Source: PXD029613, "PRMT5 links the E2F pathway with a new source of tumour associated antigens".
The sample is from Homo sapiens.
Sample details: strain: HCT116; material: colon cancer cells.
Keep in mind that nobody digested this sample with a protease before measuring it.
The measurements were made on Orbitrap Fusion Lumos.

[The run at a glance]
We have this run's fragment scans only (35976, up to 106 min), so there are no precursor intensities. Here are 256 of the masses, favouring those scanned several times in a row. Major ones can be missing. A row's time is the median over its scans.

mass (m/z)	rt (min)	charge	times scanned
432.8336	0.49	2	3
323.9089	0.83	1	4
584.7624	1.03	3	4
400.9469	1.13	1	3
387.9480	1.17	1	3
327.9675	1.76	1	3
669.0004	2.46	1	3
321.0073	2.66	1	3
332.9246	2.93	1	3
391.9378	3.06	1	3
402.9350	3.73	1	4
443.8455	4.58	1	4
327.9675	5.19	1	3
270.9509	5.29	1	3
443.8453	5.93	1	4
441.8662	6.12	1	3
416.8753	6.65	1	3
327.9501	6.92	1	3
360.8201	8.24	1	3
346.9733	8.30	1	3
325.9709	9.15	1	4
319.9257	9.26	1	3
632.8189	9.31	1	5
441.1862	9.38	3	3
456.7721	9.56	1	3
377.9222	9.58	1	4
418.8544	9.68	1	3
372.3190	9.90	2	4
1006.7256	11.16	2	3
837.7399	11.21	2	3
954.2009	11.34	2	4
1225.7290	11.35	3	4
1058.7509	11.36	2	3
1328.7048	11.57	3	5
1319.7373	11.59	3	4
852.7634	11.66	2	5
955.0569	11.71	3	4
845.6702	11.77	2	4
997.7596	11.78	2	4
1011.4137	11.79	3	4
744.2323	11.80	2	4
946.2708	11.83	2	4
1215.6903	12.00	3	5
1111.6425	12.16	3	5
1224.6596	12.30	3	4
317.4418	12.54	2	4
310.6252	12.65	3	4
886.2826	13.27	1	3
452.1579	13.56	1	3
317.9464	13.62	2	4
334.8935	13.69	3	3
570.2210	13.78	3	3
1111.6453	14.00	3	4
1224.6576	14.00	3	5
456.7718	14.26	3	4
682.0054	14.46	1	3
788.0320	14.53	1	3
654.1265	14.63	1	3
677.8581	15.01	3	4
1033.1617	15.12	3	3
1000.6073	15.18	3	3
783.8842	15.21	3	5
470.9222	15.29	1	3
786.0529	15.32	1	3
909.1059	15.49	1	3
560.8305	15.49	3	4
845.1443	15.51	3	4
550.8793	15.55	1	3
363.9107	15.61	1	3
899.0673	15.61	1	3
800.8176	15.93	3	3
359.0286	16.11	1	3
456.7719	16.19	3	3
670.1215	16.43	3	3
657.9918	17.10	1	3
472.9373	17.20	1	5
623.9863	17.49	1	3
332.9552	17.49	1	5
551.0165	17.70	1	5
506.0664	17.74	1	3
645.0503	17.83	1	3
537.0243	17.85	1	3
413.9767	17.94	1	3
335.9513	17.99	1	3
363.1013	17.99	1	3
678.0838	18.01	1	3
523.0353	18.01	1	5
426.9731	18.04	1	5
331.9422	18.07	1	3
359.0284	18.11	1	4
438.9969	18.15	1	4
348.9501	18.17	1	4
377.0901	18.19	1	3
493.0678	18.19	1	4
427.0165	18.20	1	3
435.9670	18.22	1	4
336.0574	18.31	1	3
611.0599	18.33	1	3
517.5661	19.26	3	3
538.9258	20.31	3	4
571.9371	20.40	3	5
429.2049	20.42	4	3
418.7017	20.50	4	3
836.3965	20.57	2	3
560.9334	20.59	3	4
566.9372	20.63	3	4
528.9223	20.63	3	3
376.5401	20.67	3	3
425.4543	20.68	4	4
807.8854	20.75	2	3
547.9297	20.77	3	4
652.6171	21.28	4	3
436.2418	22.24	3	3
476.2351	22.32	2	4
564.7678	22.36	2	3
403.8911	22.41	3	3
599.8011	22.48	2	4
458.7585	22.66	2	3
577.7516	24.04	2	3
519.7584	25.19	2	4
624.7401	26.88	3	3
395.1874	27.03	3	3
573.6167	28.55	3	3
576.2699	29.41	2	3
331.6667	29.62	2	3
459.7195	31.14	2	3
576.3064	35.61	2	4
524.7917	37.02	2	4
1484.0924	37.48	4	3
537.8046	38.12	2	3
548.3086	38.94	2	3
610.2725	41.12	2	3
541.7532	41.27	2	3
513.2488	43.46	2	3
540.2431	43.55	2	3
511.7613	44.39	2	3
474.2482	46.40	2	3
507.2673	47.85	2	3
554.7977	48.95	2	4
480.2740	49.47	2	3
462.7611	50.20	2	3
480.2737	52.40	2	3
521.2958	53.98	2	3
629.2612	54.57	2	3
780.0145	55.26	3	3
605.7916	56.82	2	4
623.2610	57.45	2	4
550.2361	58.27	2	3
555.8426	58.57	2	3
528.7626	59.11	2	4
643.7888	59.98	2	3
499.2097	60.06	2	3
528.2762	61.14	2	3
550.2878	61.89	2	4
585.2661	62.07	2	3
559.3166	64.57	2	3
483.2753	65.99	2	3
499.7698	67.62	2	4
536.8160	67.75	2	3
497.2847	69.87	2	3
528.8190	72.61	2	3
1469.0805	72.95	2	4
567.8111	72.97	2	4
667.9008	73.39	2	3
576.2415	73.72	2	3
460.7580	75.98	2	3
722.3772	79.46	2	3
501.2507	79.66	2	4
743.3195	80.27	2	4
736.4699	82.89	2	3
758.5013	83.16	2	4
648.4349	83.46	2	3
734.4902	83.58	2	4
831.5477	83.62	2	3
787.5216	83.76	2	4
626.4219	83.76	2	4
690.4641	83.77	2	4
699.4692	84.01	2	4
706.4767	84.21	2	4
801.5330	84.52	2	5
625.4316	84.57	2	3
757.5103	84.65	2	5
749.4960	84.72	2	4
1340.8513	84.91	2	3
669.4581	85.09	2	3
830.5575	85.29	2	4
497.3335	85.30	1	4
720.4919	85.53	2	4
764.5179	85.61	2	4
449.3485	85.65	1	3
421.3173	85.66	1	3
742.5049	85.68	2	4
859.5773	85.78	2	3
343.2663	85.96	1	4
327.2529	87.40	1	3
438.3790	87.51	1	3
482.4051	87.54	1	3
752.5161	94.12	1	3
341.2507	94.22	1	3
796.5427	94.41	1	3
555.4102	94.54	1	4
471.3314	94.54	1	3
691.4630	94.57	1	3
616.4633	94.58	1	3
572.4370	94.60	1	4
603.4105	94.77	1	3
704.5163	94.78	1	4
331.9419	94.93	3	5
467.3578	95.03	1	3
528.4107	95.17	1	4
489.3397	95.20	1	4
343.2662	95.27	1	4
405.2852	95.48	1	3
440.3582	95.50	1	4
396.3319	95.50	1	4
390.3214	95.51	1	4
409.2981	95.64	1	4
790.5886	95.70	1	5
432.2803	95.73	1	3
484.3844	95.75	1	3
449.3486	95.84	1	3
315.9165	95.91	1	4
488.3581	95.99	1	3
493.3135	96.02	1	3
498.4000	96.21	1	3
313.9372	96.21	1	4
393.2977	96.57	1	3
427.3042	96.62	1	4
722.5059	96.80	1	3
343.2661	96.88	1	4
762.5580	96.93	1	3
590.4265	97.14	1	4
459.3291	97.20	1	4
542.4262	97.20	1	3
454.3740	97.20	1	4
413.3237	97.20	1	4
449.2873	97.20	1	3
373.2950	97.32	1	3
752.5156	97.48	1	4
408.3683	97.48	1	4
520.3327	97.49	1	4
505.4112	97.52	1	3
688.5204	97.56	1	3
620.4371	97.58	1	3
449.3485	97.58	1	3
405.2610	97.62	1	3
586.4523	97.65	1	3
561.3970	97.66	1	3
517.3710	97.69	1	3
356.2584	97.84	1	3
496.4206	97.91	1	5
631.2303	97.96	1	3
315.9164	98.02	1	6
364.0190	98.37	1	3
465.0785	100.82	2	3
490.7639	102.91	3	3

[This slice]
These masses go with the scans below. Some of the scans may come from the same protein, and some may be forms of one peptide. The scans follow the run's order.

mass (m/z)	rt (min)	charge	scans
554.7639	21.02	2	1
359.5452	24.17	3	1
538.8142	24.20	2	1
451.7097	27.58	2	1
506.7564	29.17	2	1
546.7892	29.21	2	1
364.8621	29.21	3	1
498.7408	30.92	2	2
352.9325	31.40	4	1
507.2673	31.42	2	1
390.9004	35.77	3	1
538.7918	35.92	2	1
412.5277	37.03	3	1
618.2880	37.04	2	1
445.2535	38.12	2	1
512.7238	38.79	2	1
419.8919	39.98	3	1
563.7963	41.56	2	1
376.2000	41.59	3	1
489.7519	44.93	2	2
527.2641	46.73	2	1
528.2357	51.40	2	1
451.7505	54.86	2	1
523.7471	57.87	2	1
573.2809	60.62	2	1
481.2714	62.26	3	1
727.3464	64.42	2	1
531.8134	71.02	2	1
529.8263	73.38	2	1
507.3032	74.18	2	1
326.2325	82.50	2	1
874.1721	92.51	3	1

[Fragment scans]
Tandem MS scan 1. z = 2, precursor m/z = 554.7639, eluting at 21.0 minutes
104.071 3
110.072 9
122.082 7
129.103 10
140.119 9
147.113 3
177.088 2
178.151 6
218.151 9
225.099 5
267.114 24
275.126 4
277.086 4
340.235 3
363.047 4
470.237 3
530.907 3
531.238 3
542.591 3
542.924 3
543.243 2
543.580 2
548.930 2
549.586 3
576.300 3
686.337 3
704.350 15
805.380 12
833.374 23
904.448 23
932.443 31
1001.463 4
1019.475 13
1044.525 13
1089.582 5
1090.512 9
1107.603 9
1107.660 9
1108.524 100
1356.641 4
ID: M(+15.99)EKPHGHVSA, very strong, 99%
Fragment ions: imm H = 110.072 | y2 = 177.088 | b2 = 277.086 | y5 = 470.237 | y7-H2O = 686.337 | y7 = 704.350 | a7 = 805.380 | b7 = 833.374 | a8 = 904.448 | b8 = 932.443 | b9-H2O = 1001.463 | b9 = 1019.475 | precursor = 1108.524

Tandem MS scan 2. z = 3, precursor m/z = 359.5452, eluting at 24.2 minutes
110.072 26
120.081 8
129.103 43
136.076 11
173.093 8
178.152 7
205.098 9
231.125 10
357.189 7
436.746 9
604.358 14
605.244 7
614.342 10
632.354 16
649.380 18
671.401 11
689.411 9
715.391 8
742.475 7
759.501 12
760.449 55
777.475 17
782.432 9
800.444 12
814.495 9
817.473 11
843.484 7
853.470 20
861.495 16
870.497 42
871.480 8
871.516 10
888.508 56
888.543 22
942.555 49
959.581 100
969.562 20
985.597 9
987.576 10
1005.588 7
ID: AERKFKQVA, very strong, 99%
Fragment ions: imm F = 120.081 | a2 = 173.093 | b3 = 357.189 | a5 = 604.358 | b5-H2O = 614.342 | b5 = 632.354 | b6 = 760.449 | b7-H2O = 870.497 | b7-NH3 = 871.480 | b7 = 888.508 | a8 = 959.581 | b8-H2O = 969.562 | b8 = 987.576 | y8 = 1005.588

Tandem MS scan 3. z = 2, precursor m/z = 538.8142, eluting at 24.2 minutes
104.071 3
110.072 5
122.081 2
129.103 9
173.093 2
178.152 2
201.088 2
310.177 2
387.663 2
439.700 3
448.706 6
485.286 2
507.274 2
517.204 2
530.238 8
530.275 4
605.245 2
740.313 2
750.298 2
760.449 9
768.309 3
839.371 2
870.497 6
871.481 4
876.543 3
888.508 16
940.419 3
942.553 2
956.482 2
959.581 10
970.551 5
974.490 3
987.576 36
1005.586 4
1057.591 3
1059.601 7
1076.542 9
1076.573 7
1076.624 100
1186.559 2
The same neutral mass as scan 2, at another charge and at about the same time. The peaks in common include scan 2's b6, b7, b8 and y8.
ID: AERKFKQVA, very strong, 99%
Fragment ions: a2 = 173.093 | b2 = 201.088 | b4 = 485.286 | b6 = 760.449 | b7-H2O = 870.497 | b7-NH3 = 871.481 | y7 = 876.543 | b7 = 888.508 | a8 = 959.581 | b8-NH3 = 970.551 | b8 = 987.576 | y8 = 1005.586 | precursor = 1076.624

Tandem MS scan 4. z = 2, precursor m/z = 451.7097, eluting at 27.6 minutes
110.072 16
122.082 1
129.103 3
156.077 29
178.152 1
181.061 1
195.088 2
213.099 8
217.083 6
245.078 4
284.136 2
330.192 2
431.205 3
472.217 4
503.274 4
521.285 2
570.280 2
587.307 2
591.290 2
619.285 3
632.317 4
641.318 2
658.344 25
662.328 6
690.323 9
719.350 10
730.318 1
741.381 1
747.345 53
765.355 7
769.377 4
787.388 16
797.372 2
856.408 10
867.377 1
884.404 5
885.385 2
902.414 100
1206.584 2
ID: DEARFAGH, very strong, 99%
Fragment ions: imm H = 110.072 | y1 = 156.077 | y2-H2O = 195.088 | y2 = 213.099 | a2 = 217.083 | b2 = 245.078 | y3 = 284.136 | y4 = 431.205 | b4 = 472.217 | y5-NH3 = 570.280 | y5 = 587.307 | a5 = 591.290 | b5 = 619.285 | y6-NH3 = 641.318 | y6 = 658.344 | a6 = 662.328 | b6 = 690.323 | a7 = 719.350 | b7-NH3 = 730.318 | b7 = 747.345 | y7-H2O = 769.377 | y7 = 787.388 | precursor = 902.414

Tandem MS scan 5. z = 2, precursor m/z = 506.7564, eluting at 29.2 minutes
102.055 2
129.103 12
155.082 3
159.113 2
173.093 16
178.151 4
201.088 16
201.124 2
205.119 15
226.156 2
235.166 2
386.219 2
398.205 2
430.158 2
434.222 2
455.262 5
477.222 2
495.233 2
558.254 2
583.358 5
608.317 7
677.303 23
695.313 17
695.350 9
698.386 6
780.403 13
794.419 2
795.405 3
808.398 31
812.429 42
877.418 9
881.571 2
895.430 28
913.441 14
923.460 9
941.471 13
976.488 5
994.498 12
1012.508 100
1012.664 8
ID: AENDKHLSV, very strong, 99%
Fragment ions: imm E = 102.055 | a2 = 173.093 | b2 = 201.088 | internal LS = 201.124 | y2 = 205.119 | y7-NH3 2+ = 398.205 | b4 = 430.158 | y4 = 455.262 | internal NDKH = 495.233 | b5 = 558.254 | y5 = 583.358 | b6-H2O = 677.303 | b6 = 695.313 | y6 = 698.386 | a7 = 780.403 | y7-H2O = 794.419 | y7-NH3 = 795.405 | b7 = 808.398 | y7 = 812.429 | b8-H2O = 877.418 | b8 = 895.430 | y8-H2O = 923.460 | y8 = 941.471 | precursor = 1012.508

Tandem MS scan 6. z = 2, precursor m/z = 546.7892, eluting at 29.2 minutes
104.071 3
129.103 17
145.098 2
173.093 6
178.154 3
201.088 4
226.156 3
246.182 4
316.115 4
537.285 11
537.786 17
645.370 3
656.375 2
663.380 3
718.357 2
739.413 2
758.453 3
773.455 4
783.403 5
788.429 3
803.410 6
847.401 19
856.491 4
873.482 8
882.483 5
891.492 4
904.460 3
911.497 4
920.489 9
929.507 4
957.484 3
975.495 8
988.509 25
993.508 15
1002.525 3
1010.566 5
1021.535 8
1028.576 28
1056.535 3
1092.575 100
ID: ATM(+15.99)ERLEKV, very strong, 99%
Fragment ions: a2 = 145.098 | b2 = 173.093 | y2 = 246.182 | precursor-H2O 2+ = 537.786 | b6 = 718.357 | y6 = 773.455 | b7-CH4SO = 783.403 | b7 = 847.401 | y7-CH4SO = 856.491 | b8-CH4SO = 911.497 | y7 = 920.489 | b8-H2O = 957.484 | b8 = 975.495 | y8 = 1021.535 | precursor = 1092.575

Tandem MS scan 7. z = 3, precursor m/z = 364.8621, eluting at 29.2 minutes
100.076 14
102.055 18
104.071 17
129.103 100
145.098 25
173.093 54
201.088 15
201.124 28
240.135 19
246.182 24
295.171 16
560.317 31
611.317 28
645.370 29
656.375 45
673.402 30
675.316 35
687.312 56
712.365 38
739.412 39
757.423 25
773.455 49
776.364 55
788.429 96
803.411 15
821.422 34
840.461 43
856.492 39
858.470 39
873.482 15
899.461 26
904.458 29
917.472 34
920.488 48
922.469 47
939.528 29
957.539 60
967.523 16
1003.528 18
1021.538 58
Same neutral mass as scan 6, in a different charge state and at about the same time. Recurring here: that scan's b2, y2, y6, y7 and y8.
ID: ATM(+15.99)ERLEKV, very strong, 99%
Fragment ions: y1-H2O = 100.076 | imm E = 102.055 | a2 = 145.098 | b2 = 173.093 | y2 = 246.182 | y6 = 773.455 | y7-CH4SO = 856.492 | y7 = 920.488 | y8-CH4SO = 957.539 | y8-H2O = 1003.528 | y8 = 1021.538

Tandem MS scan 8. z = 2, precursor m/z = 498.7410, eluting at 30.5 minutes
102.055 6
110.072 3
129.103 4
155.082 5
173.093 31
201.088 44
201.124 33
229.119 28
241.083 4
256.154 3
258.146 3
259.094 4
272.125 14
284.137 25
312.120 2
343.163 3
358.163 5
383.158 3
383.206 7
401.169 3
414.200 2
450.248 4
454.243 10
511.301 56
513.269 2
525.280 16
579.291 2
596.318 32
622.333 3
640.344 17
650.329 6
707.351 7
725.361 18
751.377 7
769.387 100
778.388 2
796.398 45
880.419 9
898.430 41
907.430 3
ID: AEAEAAAVHGA, very strong, 99%
Fragment ions: imm E = 102.055 | imm H = 110.072 | a2 = 173.093 | b2 = 201.088 | b3 = 272.125 | y3 = 284.137 | internal AEAA = 343.163 | b4-H2O = 383.158 | y4 = 383.206 | b4 = 401.169 | y5 = 454.243 | y6 = 525.280 | y7 = 596.318 | y8-H2O = 707.351 | y8 = 725.361 | y9-H2O = 778.388 | y9 = 796.398 | b10 = 907.430
Apparently also in the isolation window: VEEEPRPAA, 2+, precursor 499.25. Ions: b2 = 229.119 | y3 = 258.146 | b3 = 358.163 | y5 = 511.301 | y6 = 640.344 | y7 = 769.387 | y8 = 898.430

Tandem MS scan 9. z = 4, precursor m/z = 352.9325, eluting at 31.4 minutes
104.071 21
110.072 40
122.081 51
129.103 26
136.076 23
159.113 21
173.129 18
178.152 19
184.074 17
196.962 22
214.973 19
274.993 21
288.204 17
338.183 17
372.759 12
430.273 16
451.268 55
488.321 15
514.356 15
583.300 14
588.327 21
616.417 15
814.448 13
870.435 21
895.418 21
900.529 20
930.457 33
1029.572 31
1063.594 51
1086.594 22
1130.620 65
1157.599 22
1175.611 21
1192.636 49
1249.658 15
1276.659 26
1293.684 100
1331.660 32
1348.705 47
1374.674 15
ID: DTERRYHLRY, very strong, 99%
Fragment ions: imm H = 110.072 | imm Y = 136.076 | y2 = 338.183 | y3 = 451.268 | y4 = 588.327 | y7 = 1063.594 | y8-NH3 = 1175.611 | y8 = 1192.636 | y9-NH3 = 1276.659 | y9 = 1293.684

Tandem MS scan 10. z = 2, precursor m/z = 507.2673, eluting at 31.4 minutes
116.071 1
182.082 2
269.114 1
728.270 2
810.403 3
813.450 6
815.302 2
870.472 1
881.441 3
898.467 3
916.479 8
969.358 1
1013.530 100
ID: AERRGWAAP, strong, 90%
Fragment ions: y1 = 116.071 | b7-NH3 = 810.403 | y7 = 813.450 | a8 = 870.472 | b8-NH3 = 881.441 | b8 = 898.467 | precursor = 1013.530

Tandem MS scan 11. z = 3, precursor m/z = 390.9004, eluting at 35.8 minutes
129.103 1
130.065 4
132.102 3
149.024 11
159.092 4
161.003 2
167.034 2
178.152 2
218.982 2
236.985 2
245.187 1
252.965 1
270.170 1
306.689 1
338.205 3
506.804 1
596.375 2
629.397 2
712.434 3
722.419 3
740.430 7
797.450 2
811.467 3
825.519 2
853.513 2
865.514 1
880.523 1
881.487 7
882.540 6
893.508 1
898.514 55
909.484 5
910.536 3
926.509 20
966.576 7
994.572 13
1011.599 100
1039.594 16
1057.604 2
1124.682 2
ID: RRNGKQWLL, very strong, 99%
Fragment ions: y1 = 132.102 | imm W = 159.092 | y2 = 245.187 | b5 2+ = 306.689 | a6 = 712.434 | b6-H2O = 722.419 | b6 = 740.430 | a7 = 898.514 | b7-NH3 = 909.484 | b7 = 926.509 | a8 = 1011.599 | b8 = 1039.594

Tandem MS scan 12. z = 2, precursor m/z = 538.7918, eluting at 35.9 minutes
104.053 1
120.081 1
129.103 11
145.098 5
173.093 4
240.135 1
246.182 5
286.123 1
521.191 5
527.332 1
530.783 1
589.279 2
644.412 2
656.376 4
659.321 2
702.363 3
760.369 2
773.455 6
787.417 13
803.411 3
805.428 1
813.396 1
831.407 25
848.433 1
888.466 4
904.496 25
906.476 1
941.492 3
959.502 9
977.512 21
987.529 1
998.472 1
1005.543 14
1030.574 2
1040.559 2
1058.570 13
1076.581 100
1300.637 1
Against scan 6, the neutral mass is about 15.99 Da lighter. Recurring here: scan 6's b2, y2 and y6. Shifted by that mass: scan 6's b6 to 702.363, b7 to 831.407, b8 to 959.502, y7 to 904.496, y8 to 1005.543.
ID: ATMERLEKV, very strong, 99%
Fragment ions: imm M = 104.053 | a2 = 145.098 | b2 = 173.093 | y2 = 246.182 | b3-H2O = 286.123 | internal RLEK = 527.332 | b5 = 589.279 | y5 = 644.412 | b6 = 702.363 | y6 = 773.455 | a7 = 803.411 | b7-H2O = 813.396 | b7 = 831.407 | y7 = 904.496 | b8-H2O = 941.492 | b8 = 959.502 | y8-H2O = 987.529 | y8 = 1005.543 | precursor = 1076.581

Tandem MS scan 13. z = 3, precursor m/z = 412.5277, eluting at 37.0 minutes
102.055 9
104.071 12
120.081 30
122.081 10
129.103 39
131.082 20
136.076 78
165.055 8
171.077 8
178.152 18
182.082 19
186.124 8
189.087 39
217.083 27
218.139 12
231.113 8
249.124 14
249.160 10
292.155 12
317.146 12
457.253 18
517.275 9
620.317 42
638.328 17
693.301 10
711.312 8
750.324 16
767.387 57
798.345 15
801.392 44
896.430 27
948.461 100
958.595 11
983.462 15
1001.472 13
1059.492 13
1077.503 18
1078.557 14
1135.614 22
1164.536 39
ID: ASEFYRDGKY, very strong, 99%
Fragment ions: imm E = 102.055 | imm F = 120.081 | a2 = 131.082 | imm Y = 136.076 | y1 = 182.082 | internal GK = 186.124 | internal SE-CO = 189.087 | internal SE = 217.083 | internal RDGK = 457.253 | y5-H2O = 620.317 | y5 = 638.328 | y6 = 801.392 | y7 = 948.461 | y8-H2O = 1059.492 | y8 = 1077.503 | y9 = 1164.536

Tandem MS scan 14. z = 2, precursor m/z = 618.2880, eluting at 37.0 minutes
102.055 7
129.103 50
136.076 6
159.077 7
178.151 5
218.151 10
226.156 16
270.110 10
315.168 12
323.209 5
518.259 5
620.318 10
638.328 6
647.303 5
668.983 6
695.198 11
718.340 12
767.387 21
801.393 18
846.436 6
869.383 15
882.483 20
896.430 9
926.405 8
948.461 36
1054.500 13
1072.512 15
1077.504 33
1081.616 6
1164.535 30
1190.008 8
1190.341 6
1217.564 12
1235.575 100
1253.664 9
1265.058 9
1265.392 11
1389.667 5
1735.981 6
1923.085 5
The same neutral mass as scan 13, in a different charge state and at about the same time. Shared peaks include scan 13's y5, y6, y7, y8 and y9.
ID: ASEFYRDGKY, very strong, 99%
Fragment ions: imm E = 102.055 | imm Y = 136.076 | b2 = 159.077 | b3-H2O = 270.110 | y5-H2O = 620.318 | y5 = 638.328 | y6 = 801.393 | b7 = 869.383 | b8 = 926.405 | y7 = 948.461 | b9 = 1054.500 | y8 = 1077.504 | y9 = 1164.535 | precursor = 1235.575

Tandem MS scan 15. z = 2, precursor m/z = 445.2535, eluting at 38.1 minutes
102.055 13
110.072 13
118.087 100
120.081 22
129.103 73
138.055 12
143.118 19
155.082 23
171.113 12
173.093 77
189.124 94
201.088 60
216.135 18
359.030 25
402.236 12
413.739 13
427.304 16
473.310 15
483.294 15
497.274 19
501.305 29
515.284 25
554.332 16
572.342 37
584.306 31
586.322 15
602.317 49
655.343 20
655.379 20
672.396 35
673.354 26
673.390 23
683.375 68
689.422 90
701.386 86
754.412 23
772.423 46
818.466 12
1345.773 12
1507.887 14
ID: AESKVSVAV, very strong, 99%
Fragment ions: imm E = 102.055 | y1 = 118.087 | y2-H2O = 171.113 | a2 = 173.093 | y2 = 189.124 | b2 = 201.088 | internal SK = 216.135 | internal SKVS = 402.236 | b5-H2O = 497.274 | b5 = 515.284 | b6-H2O = 584.306 | b6 = 602.317 | y7-NH3 = 672.396 | a7 = 673.390 | b7-H2O = 683.375 | y7 = 689.422 | b7 = 701.386 | b8-H2O = 754.412 | b8 = 772.423 | y8 = 818.466

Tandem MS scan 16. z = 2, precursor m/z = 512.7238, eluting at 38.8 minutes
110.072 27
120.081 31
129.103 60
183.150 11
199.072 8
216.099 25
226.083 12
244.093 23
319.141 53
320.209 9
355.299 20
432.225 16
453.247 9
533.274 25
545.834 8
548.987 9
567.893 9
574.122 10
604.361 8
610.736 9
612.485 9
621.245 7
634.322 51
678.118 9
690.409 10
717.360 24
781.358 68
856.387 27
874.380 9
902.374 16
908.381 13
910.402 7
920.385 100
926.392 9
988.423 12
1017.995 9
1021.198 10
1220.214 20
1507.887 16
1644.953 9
ID: NEM(+15.99)TTIHY, very strong, 99%
Fragment ions: imm H = 110.072 | a2 = 216.099 | b2-H2O = 226.083 | b2 = 244.093 | y2 = 319.141 | y3 = 432.225 | internal TTIH = 453.247 | y4 = 533.274 | y5 = 634.322 | y6-CH4SO = 717.360 | y6 = 781.358 | y7 = 910.402

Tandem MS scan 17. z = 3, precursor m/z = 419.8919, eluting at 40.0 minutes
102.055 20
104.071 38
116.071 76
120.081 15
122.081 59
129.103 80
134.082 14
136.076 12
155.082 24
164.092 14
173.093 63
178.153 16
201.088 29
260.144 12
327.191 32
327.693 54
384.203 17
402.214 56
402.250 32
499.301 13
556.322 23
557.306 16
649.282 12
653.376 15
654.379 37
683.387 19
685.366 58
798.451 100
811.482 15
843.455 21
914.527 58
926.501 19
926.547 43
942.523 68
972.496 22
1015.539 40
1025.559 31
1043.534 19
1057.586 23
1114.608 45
ID: AEMKIQDRAVP, very strong, 99%
Fragment ions: imm E = 102.055 | y1 = 116.071 | a2 = 173.093 | b2 = 201.088 | y5 = 557.306 | y6 = 685.366 | y7 = 798.451 | y8 = 926.547 | b8 = 972.496 | a9 = 1015.539 | b9 = 1043.534 | y9 = 1057.586

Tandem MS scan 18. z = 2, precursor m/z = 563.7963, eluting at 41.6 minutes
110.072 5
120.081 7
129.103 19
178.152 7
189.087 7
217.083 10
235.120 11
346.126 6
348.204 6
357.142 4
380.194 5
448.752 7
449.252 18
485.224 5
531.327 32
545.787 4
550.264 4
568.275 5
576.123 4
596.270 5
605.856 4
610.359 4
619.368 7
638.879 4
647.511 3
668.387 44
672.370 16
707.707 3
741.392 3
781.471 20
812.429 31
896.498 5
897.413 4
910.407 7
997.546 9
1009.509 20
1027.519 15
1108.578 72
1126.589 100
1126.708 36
ID: ETDLHGSLRV, very strong, 99%
Fragment ions: imm H = 110.072 | b3 = 346.126 | y8 2+ = 448.752 | y5 = 531.327 | a5 = 568.275 | b5 = 596.270 | y6 = 668.387 | y7 = 781.471 | y8 = 896.498 | y9 = 997.546 | b9 = 1009.509 | precursor = 1126.589

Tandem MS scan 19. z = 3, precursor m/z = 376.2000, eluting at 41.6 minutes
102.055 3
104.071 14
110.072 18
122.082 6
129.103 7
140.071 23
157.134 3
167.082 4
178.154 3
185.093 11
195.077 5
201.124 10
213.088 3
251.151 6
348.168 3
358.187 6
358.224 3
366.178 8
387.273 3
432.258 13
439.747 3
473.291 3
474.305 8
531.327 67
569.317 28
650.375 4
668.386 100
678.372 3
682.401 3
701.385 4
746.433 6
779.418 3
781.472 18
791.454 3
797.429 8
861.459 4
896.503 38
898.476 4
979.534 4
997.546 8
The same neutral mass as scan 18, at another charge and at about the same time. Recurring here: scan 18's y5, y6, y7, y8 and y9.
ID: ETDLHGSLRV, very strong, 99%
Fragment ions: a1 = 102.055 | imm H = 110.072 | internal SL = 201.124 | b2-H2O = 213.088 | internal LH = 251.151 | internal DLH = 366.178 | y3 = 387.273 | y8-H2O 2+ = 439.747 | y4 = 474.305 | y5 = 531.327 | y6-H2O = 650.375 | y6 = 668.386 | y7 = 781.472 | y8 = 896.503 | y9-H2O = 979.534 | y9 = 997.546

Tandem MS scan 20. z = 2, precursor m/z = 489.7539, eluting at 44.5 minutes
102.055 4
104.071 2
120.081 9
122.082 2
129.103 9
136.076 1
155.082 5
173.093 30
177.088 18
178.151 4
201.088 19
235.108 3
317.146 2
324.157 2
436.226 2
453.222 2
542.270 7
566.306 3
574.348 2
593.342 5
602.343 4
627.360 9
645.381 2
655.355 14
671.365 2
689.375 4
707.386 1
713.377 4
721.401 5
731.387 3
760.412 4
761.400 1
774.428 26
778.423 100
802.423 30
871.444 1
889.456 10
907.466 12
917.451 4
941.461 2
ID: AEGQRLFSA, very strong, 99%
Fragment ions: imm E = 102.055 | imm F = 120.081 | a2 = 173.093 | y2 = 177.088 | b2 = 201.088 | internal FS = 235.108 | y3 = 324.157 | b8-H2O 2+ = 436.226 | b5 = 542.270 | y5 = 593.342 | a6 = 627.360 | b6 = 655.355 | y6 = 721.401 | y7-H2O = 760.412 | y7-NH3 = 761.400 | a7 = 774.428 | y7 = 778.423 | b7 = 802.423 | b8-H2O = 871.444 | b8 = 889.456 | y8 = 907.466

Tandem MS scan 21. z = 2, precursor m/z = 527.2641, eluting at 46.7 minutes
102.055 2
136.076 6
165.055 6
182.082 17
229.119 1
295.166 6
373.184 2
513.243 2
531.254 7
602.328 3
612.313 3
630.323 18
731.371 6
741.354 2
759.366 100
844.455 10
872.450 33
ID: RTDGTVEIY, very strong, 99%
Fragment ions: imm E = 102.055 | imm Y = 136.076 | y1 = 182.082 | internal VE = 229.119 | y2 = 295.166 | b3 = 373.184 | b5-H2O = 513.243 | b5 = 531.254 | a6 = 602.328 | b6-H2O = 612.313 | b6 = 630.323 | a7 = 731.371 | b7-H2O = 741.354 | b7 = 759.366 | a8 = 844.455 | b8 = 872.450

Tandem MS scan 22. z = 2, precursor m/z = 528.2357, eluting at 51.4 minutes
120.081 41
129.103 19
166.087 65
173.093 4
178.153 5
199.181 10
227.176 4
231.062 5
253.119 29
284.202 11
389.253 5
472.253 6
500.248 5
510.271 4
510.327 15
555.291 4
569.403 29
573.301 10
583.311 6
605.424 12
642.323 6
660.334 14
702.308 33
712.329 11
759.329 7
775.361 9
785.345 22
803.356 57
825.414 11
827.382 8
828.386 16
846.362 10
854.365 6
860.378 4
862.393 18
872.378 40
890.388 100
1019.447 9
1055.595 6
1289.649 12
ID: DDIRSDTSF, very strong, 99%
Fragment ions: imm F = 120.081 | y1 = 166.087 | b2 = 231.062 | y2 = 253.119 | a4 = 472.253 | b4 = 500.248 | b6 = 702.308 | y6 = 712.329 | a7 = 775.361 | b7-H2O = 785.345 | b7 = 803.356 | y7 = 825.414 | a8 = 862.393 | b8-H2O = 872.378 | b8 = 890.388

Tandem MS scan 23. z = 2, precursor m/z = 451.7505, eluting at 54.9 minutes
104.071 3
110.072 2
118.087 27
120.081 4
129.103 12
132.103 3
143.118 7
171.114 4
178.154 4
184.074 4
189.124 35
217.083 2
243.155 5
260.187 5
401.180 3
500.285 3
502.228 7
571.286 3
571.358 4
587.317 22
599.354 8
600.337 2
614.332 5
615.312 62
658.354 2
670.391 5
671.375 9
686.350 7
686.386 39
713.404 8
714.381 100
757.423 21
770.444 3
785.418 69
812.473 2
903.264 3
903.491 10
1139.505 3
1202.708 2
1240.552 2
ID: DERTLVAV, very strong, 99%
Fragment ions: y1 = 118.087 | y2-H2O = 171.114 | y2 = 189.124 | a2 = 217.083 | b3 = 401.180 | internal ERTL = 500.285 | b4 = 502.228 | a5 = 587.317 | b5 = 615.312 | a6 = 686.386 | b6 = 714.381 | a7 = 757.423 | y7-NH3 = 770.444 | b7 = 785.418

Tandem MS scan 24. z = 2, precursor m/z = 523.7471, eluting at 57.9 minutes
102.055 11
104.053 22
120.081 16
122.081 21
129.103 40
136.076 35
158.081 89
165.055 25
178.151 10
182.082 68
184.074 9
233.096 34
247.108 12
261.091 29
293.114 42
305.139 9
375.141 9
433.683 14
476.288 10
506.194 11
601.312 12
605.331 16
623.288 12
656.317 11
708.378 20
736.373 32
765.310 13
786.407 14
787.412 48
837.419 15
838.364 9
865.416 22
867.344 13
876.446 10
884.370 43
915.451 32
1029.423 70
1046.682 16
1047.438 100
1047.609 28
ID: MEKSFLEY, very strong, 99%
Fragment ions: imm E = 102.055 | imm M = 104.053 | imm F = 120.081 | imm Y = 136.076 | y1 = 182.082 | a2 = 233.096 | b2 = 261.091 | y2-H2O = 293.114 | internal KSFL = 476.288 | b5 = 623.288 | a6 = 708.378 | b6 = 736.373 | y6 = 786.407 | a7 = 837.419 | b7 = 865.416 | y7 = 915.451

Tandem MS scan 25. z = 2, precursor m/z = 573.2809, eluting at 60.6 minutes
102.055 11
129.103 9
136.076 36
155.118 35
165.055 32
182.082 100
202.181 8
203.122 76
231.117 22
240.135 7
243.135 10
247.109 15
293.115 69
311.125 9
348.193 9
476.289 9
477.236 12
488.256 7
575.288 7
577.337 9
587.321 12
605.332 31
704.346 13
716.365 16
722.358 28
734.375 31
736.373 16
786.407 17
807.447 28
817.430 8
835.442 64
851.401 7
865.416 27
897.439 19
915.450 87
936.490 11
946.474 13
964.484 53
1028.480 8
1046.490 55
Against scan 24, this peptide measures about 99.07 Da heavier. The peaks in common include that scan's y1, y6 and y7. Moved by the same mass: that scan's b5 to 722.358 (b6 here), b6 to 835.442 (b7 here), b7 to 964.484 (b8 here).
ID: VMEKSFLEY, very strong, 99%
Fragment ions: imm E = 102.055 | imm Y = 136.076 | y1 = 182.082 | a2 = 203.122 | b2 = 231.117 | internal LE = 243.135 | y2-H2O = 293.115 | y2 = 311.125 | internal SFL = 348.193 | internal KSFL = 476.289 | internal SFLE = 477.236 | b4 = 488.256 | b5 = 575.288 | b6-H2O = 704.346 | b6 = 722.358 | y6 = 786.407 | a7 = 807.447 | b7-H2O = 817.430 | b7 = 835.442 | y7-H2O = 897.439 | y7 = 915.450 | a8 = 936.490 | b8-H2O = 946.474 | b8 = 964.484 | y8-H2O = 1028.480 | y8 = 1046.490

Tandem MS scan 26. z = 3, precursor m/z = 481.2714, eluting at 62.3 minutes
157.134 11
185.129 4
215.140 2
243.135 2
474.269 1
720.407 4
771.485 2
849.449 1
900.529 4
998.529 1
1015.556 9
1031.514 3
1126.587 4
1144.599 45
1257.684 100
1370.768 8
ID: ALLEDEERVVRL, very strong, 99%
Fragment ions: a2 = 157.134 | b2 = 185.129 | internal LE-CO = 215.140 | internal LE = 243.135 | y6 = 771.485 | y7 = 900.529 | y8-NH3 = 998.529 | y8 = 1015.556 | y9-H2O = 1126.587 | y9 = 1144.599 | y10 = 1257.684 | y11 = 1370.768

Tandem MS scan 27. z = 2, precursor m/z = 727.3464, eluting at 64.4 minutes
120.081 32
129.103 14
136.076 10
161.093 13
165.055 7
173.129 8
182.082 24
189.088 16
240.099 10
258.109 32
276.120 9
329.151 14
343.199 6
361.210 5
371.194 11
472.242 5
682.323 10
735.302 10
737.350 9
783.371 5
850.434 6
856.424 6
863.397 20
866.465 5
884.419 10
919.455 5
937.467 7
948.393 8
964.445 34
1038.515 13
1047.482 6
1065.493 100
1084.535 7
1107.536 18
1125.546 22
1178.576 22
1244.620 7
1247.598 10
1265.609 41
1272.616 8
ID: TSSITTKFGDSFY, very strong, 99%
Fragment ions: imm F = 120.081 | imm Y = 136.076 | a2 = 161.093 | y1 = 182.082 | b2 = 189.088 | b3-H2O = 258.109 | b3 = 276.120 | y2 = 329.151 | b4-H2O = 371.194 | b5-H2O = 472.242 | y6 = 735.302 | y7 = 863.397 | b8 = 866.465 | y8 = 964.445 | b10 = 1038.515 | y9-H2O = 1047.482 | y9 = 1065.493 | b11-H2O = 1107.536 | b11 = 1125.546 | y10 = 1178.576 | a12 = 1244.620 | y11-H2O = 1247.598 | y11 = 1265.609 | b12 = 1272.616

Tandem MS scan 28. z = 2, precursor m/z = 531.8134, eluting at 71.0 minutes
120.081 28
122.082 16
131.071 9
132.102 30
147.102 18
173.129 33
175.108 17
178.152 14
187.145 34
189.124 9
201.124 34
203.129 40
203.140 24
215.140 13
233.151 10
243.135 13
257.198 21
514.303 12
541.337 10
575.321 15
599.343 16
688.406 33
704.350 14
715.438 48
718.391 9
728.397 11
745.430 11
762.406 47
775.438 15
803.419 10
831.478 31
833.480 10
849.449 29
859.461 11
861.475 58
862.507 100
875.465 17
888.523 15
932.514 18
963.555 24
ID: VTFGEKLLGV, very strong, 99%
Fragment ions: imm F = 120.081 | a2 = 173.129 | y2 = 175.108 | b2 = 201.124 | y7 = 715.438 | b7 = 775.438 | y8 = 862.507 | b8 = 888.523 | y9 = 963.555

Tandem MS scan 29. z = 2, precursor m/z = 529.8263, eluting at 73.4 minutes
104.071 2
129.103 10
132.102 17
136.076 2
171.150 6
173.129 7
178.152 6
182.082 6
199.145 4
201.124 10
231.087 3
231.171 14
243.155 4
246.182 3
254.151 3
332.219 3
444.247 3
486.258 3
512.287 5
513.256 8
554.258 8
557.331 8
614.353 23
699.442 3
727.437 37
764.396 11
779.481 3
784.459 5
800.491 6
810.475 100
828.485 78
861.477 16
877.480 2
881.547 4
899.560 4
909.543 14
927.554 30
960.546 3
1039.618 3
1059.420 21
ID: KLSDIGITVL, very strong, 99%
Fragment ions: y1 = 132.102 | internal LS-CO = 173.129 | internal LS = 201.124 | y2 = 231.171 | y3 = 332.219 | b4 = 444.247 | b5 = 557.331 | b6 = 614.353 | a7 = 699.442 | b7 = 727.437 | a8 = 800.491 | b8-H2O = 810.475 | b8 = 828.485 | a9 = 899.560 | b9-H2O = 909.543 | b9 = 927.554

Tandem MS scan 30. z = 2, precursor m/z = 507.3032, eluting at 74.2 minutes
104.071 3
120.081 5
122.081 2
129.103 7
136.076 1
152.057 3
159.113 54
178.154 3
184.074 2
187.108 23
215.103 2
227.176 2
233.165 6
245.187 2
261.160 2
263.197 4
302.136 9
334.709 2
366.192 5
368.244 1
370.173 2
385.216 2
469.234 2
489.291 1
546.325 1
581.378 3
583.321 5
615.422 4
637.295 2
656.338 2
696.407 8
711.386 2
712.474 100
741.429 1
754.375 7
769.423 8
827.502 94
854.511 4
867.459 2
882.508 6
ID: SVDPTRLLL, very strong, 99%
Fragment ions: a2 = 159.113 | b2 = 187.108 | internal VD = 215.103 | y2-H2O = 227.176 | y2 = 245.187 | b3 = 302.136 | b7 2+ = 385.216 | internal PTRLL = 581.378 | y5 = 615.422 | b6 = 656.338 | y6 = 712.474 | a7 = 741.429 | b7 = 769.423 | y7 = 827.502 | a8 = 854.511 | b8 = 882.508

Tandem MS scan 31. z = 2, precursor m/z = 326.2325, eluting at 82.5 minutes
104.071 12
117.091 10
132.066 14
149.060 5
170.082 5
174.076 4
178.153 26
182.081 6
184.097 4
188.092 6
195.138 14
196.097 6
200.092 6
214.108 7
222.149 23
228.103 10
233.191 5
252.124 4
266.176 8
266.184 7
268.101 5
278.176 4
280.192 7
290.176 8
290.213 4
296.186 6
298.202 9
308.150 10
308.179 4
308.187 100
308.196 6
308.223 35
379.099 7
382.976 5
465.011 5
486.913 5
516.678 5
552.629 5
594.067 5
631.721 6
ID: no peptide assigned

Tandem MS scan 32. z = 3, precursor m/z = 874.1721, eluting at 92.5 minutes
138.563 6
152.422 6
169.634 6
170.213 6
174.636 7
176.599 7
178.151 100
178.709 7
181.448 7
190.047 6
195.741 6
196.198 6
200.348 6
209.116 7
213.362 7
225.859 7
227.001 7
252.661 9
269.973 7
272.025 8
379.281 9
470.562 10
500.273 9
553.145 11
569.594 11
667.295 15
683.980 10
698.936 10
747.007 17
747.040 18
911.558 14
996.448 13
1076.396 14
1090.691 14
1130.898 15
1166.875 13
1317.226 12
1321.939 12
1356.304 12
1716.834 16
ID: no confident match

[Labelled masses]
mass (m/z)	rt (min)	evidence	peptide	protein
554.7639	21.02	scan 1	M(+15.99)EKPHGHVSA	TEP1
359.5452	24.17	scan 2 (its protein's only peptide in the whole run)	AERKFKQVA	DNAJB6 (rests on one peptide)
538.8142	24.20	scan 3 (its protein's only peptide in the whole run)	AERKFKQVA	DNAJB6 (rests on one peptide)
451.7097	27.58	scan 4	DEARFAGH	ENO2
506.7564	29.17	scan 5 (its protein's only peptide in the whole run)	AENDKHLSV	NHSL3 (rests on one peptide)
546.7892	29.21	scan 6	ATM(+15.99)ERLEKV	CTNNAL1
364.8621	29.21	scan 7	ATM(+15.99)ERLEKV	CTNNAL1
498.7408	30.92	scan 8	AEAEAAAVHGA	RBM26
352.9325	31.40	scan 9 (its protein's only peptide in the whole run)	DTERRYHLRY	UNK (rests on one peptide)
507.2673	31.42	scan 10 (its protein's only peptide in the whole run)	AERRGWAAP	HDHD5 (rests on one peptide)
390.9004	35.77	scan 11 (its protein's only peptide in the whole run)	RRNGKQWLL	FAHD2B (or a close relative) (rests on one peptide)
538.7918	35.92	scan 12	ATMERLEKV	CTNNAL1
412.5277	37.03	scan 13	ASEFYRDGKY	ENO2
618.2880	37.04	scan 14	ASEFYRDGKY	ENO2
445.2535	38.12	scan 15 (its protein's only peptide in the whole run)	AESKVSVAV	SCAF11 (rests on one peptide)
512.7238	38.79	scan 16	NEM(+15.99)TTIHY	AQR
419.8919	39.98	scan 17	AEMKIQDRAVP	LBR
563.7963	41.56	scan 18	ETDLHGSLRV	UBE2Z
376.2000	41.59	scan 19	ETDLHGSLRV	UBE2Z
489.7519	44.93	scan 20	AEGQRLFSA	UTP4
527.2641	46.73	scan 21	RTDGTVEIY	UTP4
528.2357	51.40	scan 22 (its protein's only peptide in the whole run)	DDIRSDTSF	ANXA4 (rests on one peptide)
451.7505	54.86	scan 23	DERTLVAV	UTP4
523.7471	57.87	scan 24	MEKSFLEY	UBE2Z
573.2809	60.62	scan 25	VMEKSFLEY	UBE2Z
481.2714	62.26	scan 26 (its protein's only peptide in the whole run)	ALLEDEERVVRL	ESYT2 (rests on one peptide)
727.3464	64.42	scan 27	TSSITTKFGDSFY	PNPLA8
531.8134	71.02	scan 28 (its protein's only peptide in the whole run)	VTFGEKLLGV	SLC7A8 (rests on one peptide)
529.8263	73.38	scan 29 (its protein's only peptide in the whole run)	KLSDIGITVL	THAP9 (rests on one peptide)
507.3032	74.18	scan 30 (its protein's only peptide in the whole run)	SVDPTRLLL	ZDHHC17 (rests on one peptide)
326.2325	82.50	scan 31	not assigned	-
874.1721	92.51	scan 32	not assigned	-

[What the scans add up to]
- Scans 4, 13 and 14: 2 peptides of Gamma-enolase (ENO2, P09104). These scans cover residues 248-257 and 419-426 of its 434 residues.
- Scans 18, 19, 24 and 25: 3 peptides of Ubiquitin-conjugating enzyme E2 Z (UBE2Z, Q9H832). These scans cover residues 270-278 and 345-354 of its 354 residues.
- Scans 20, 21 and 23: 3 peptides of U3 small nucleolar RNA-associated protein 4 homolog (UTP4, Q969X6). These scans cover residues 35-43, 69-77 and 657-664 of its 686 residues.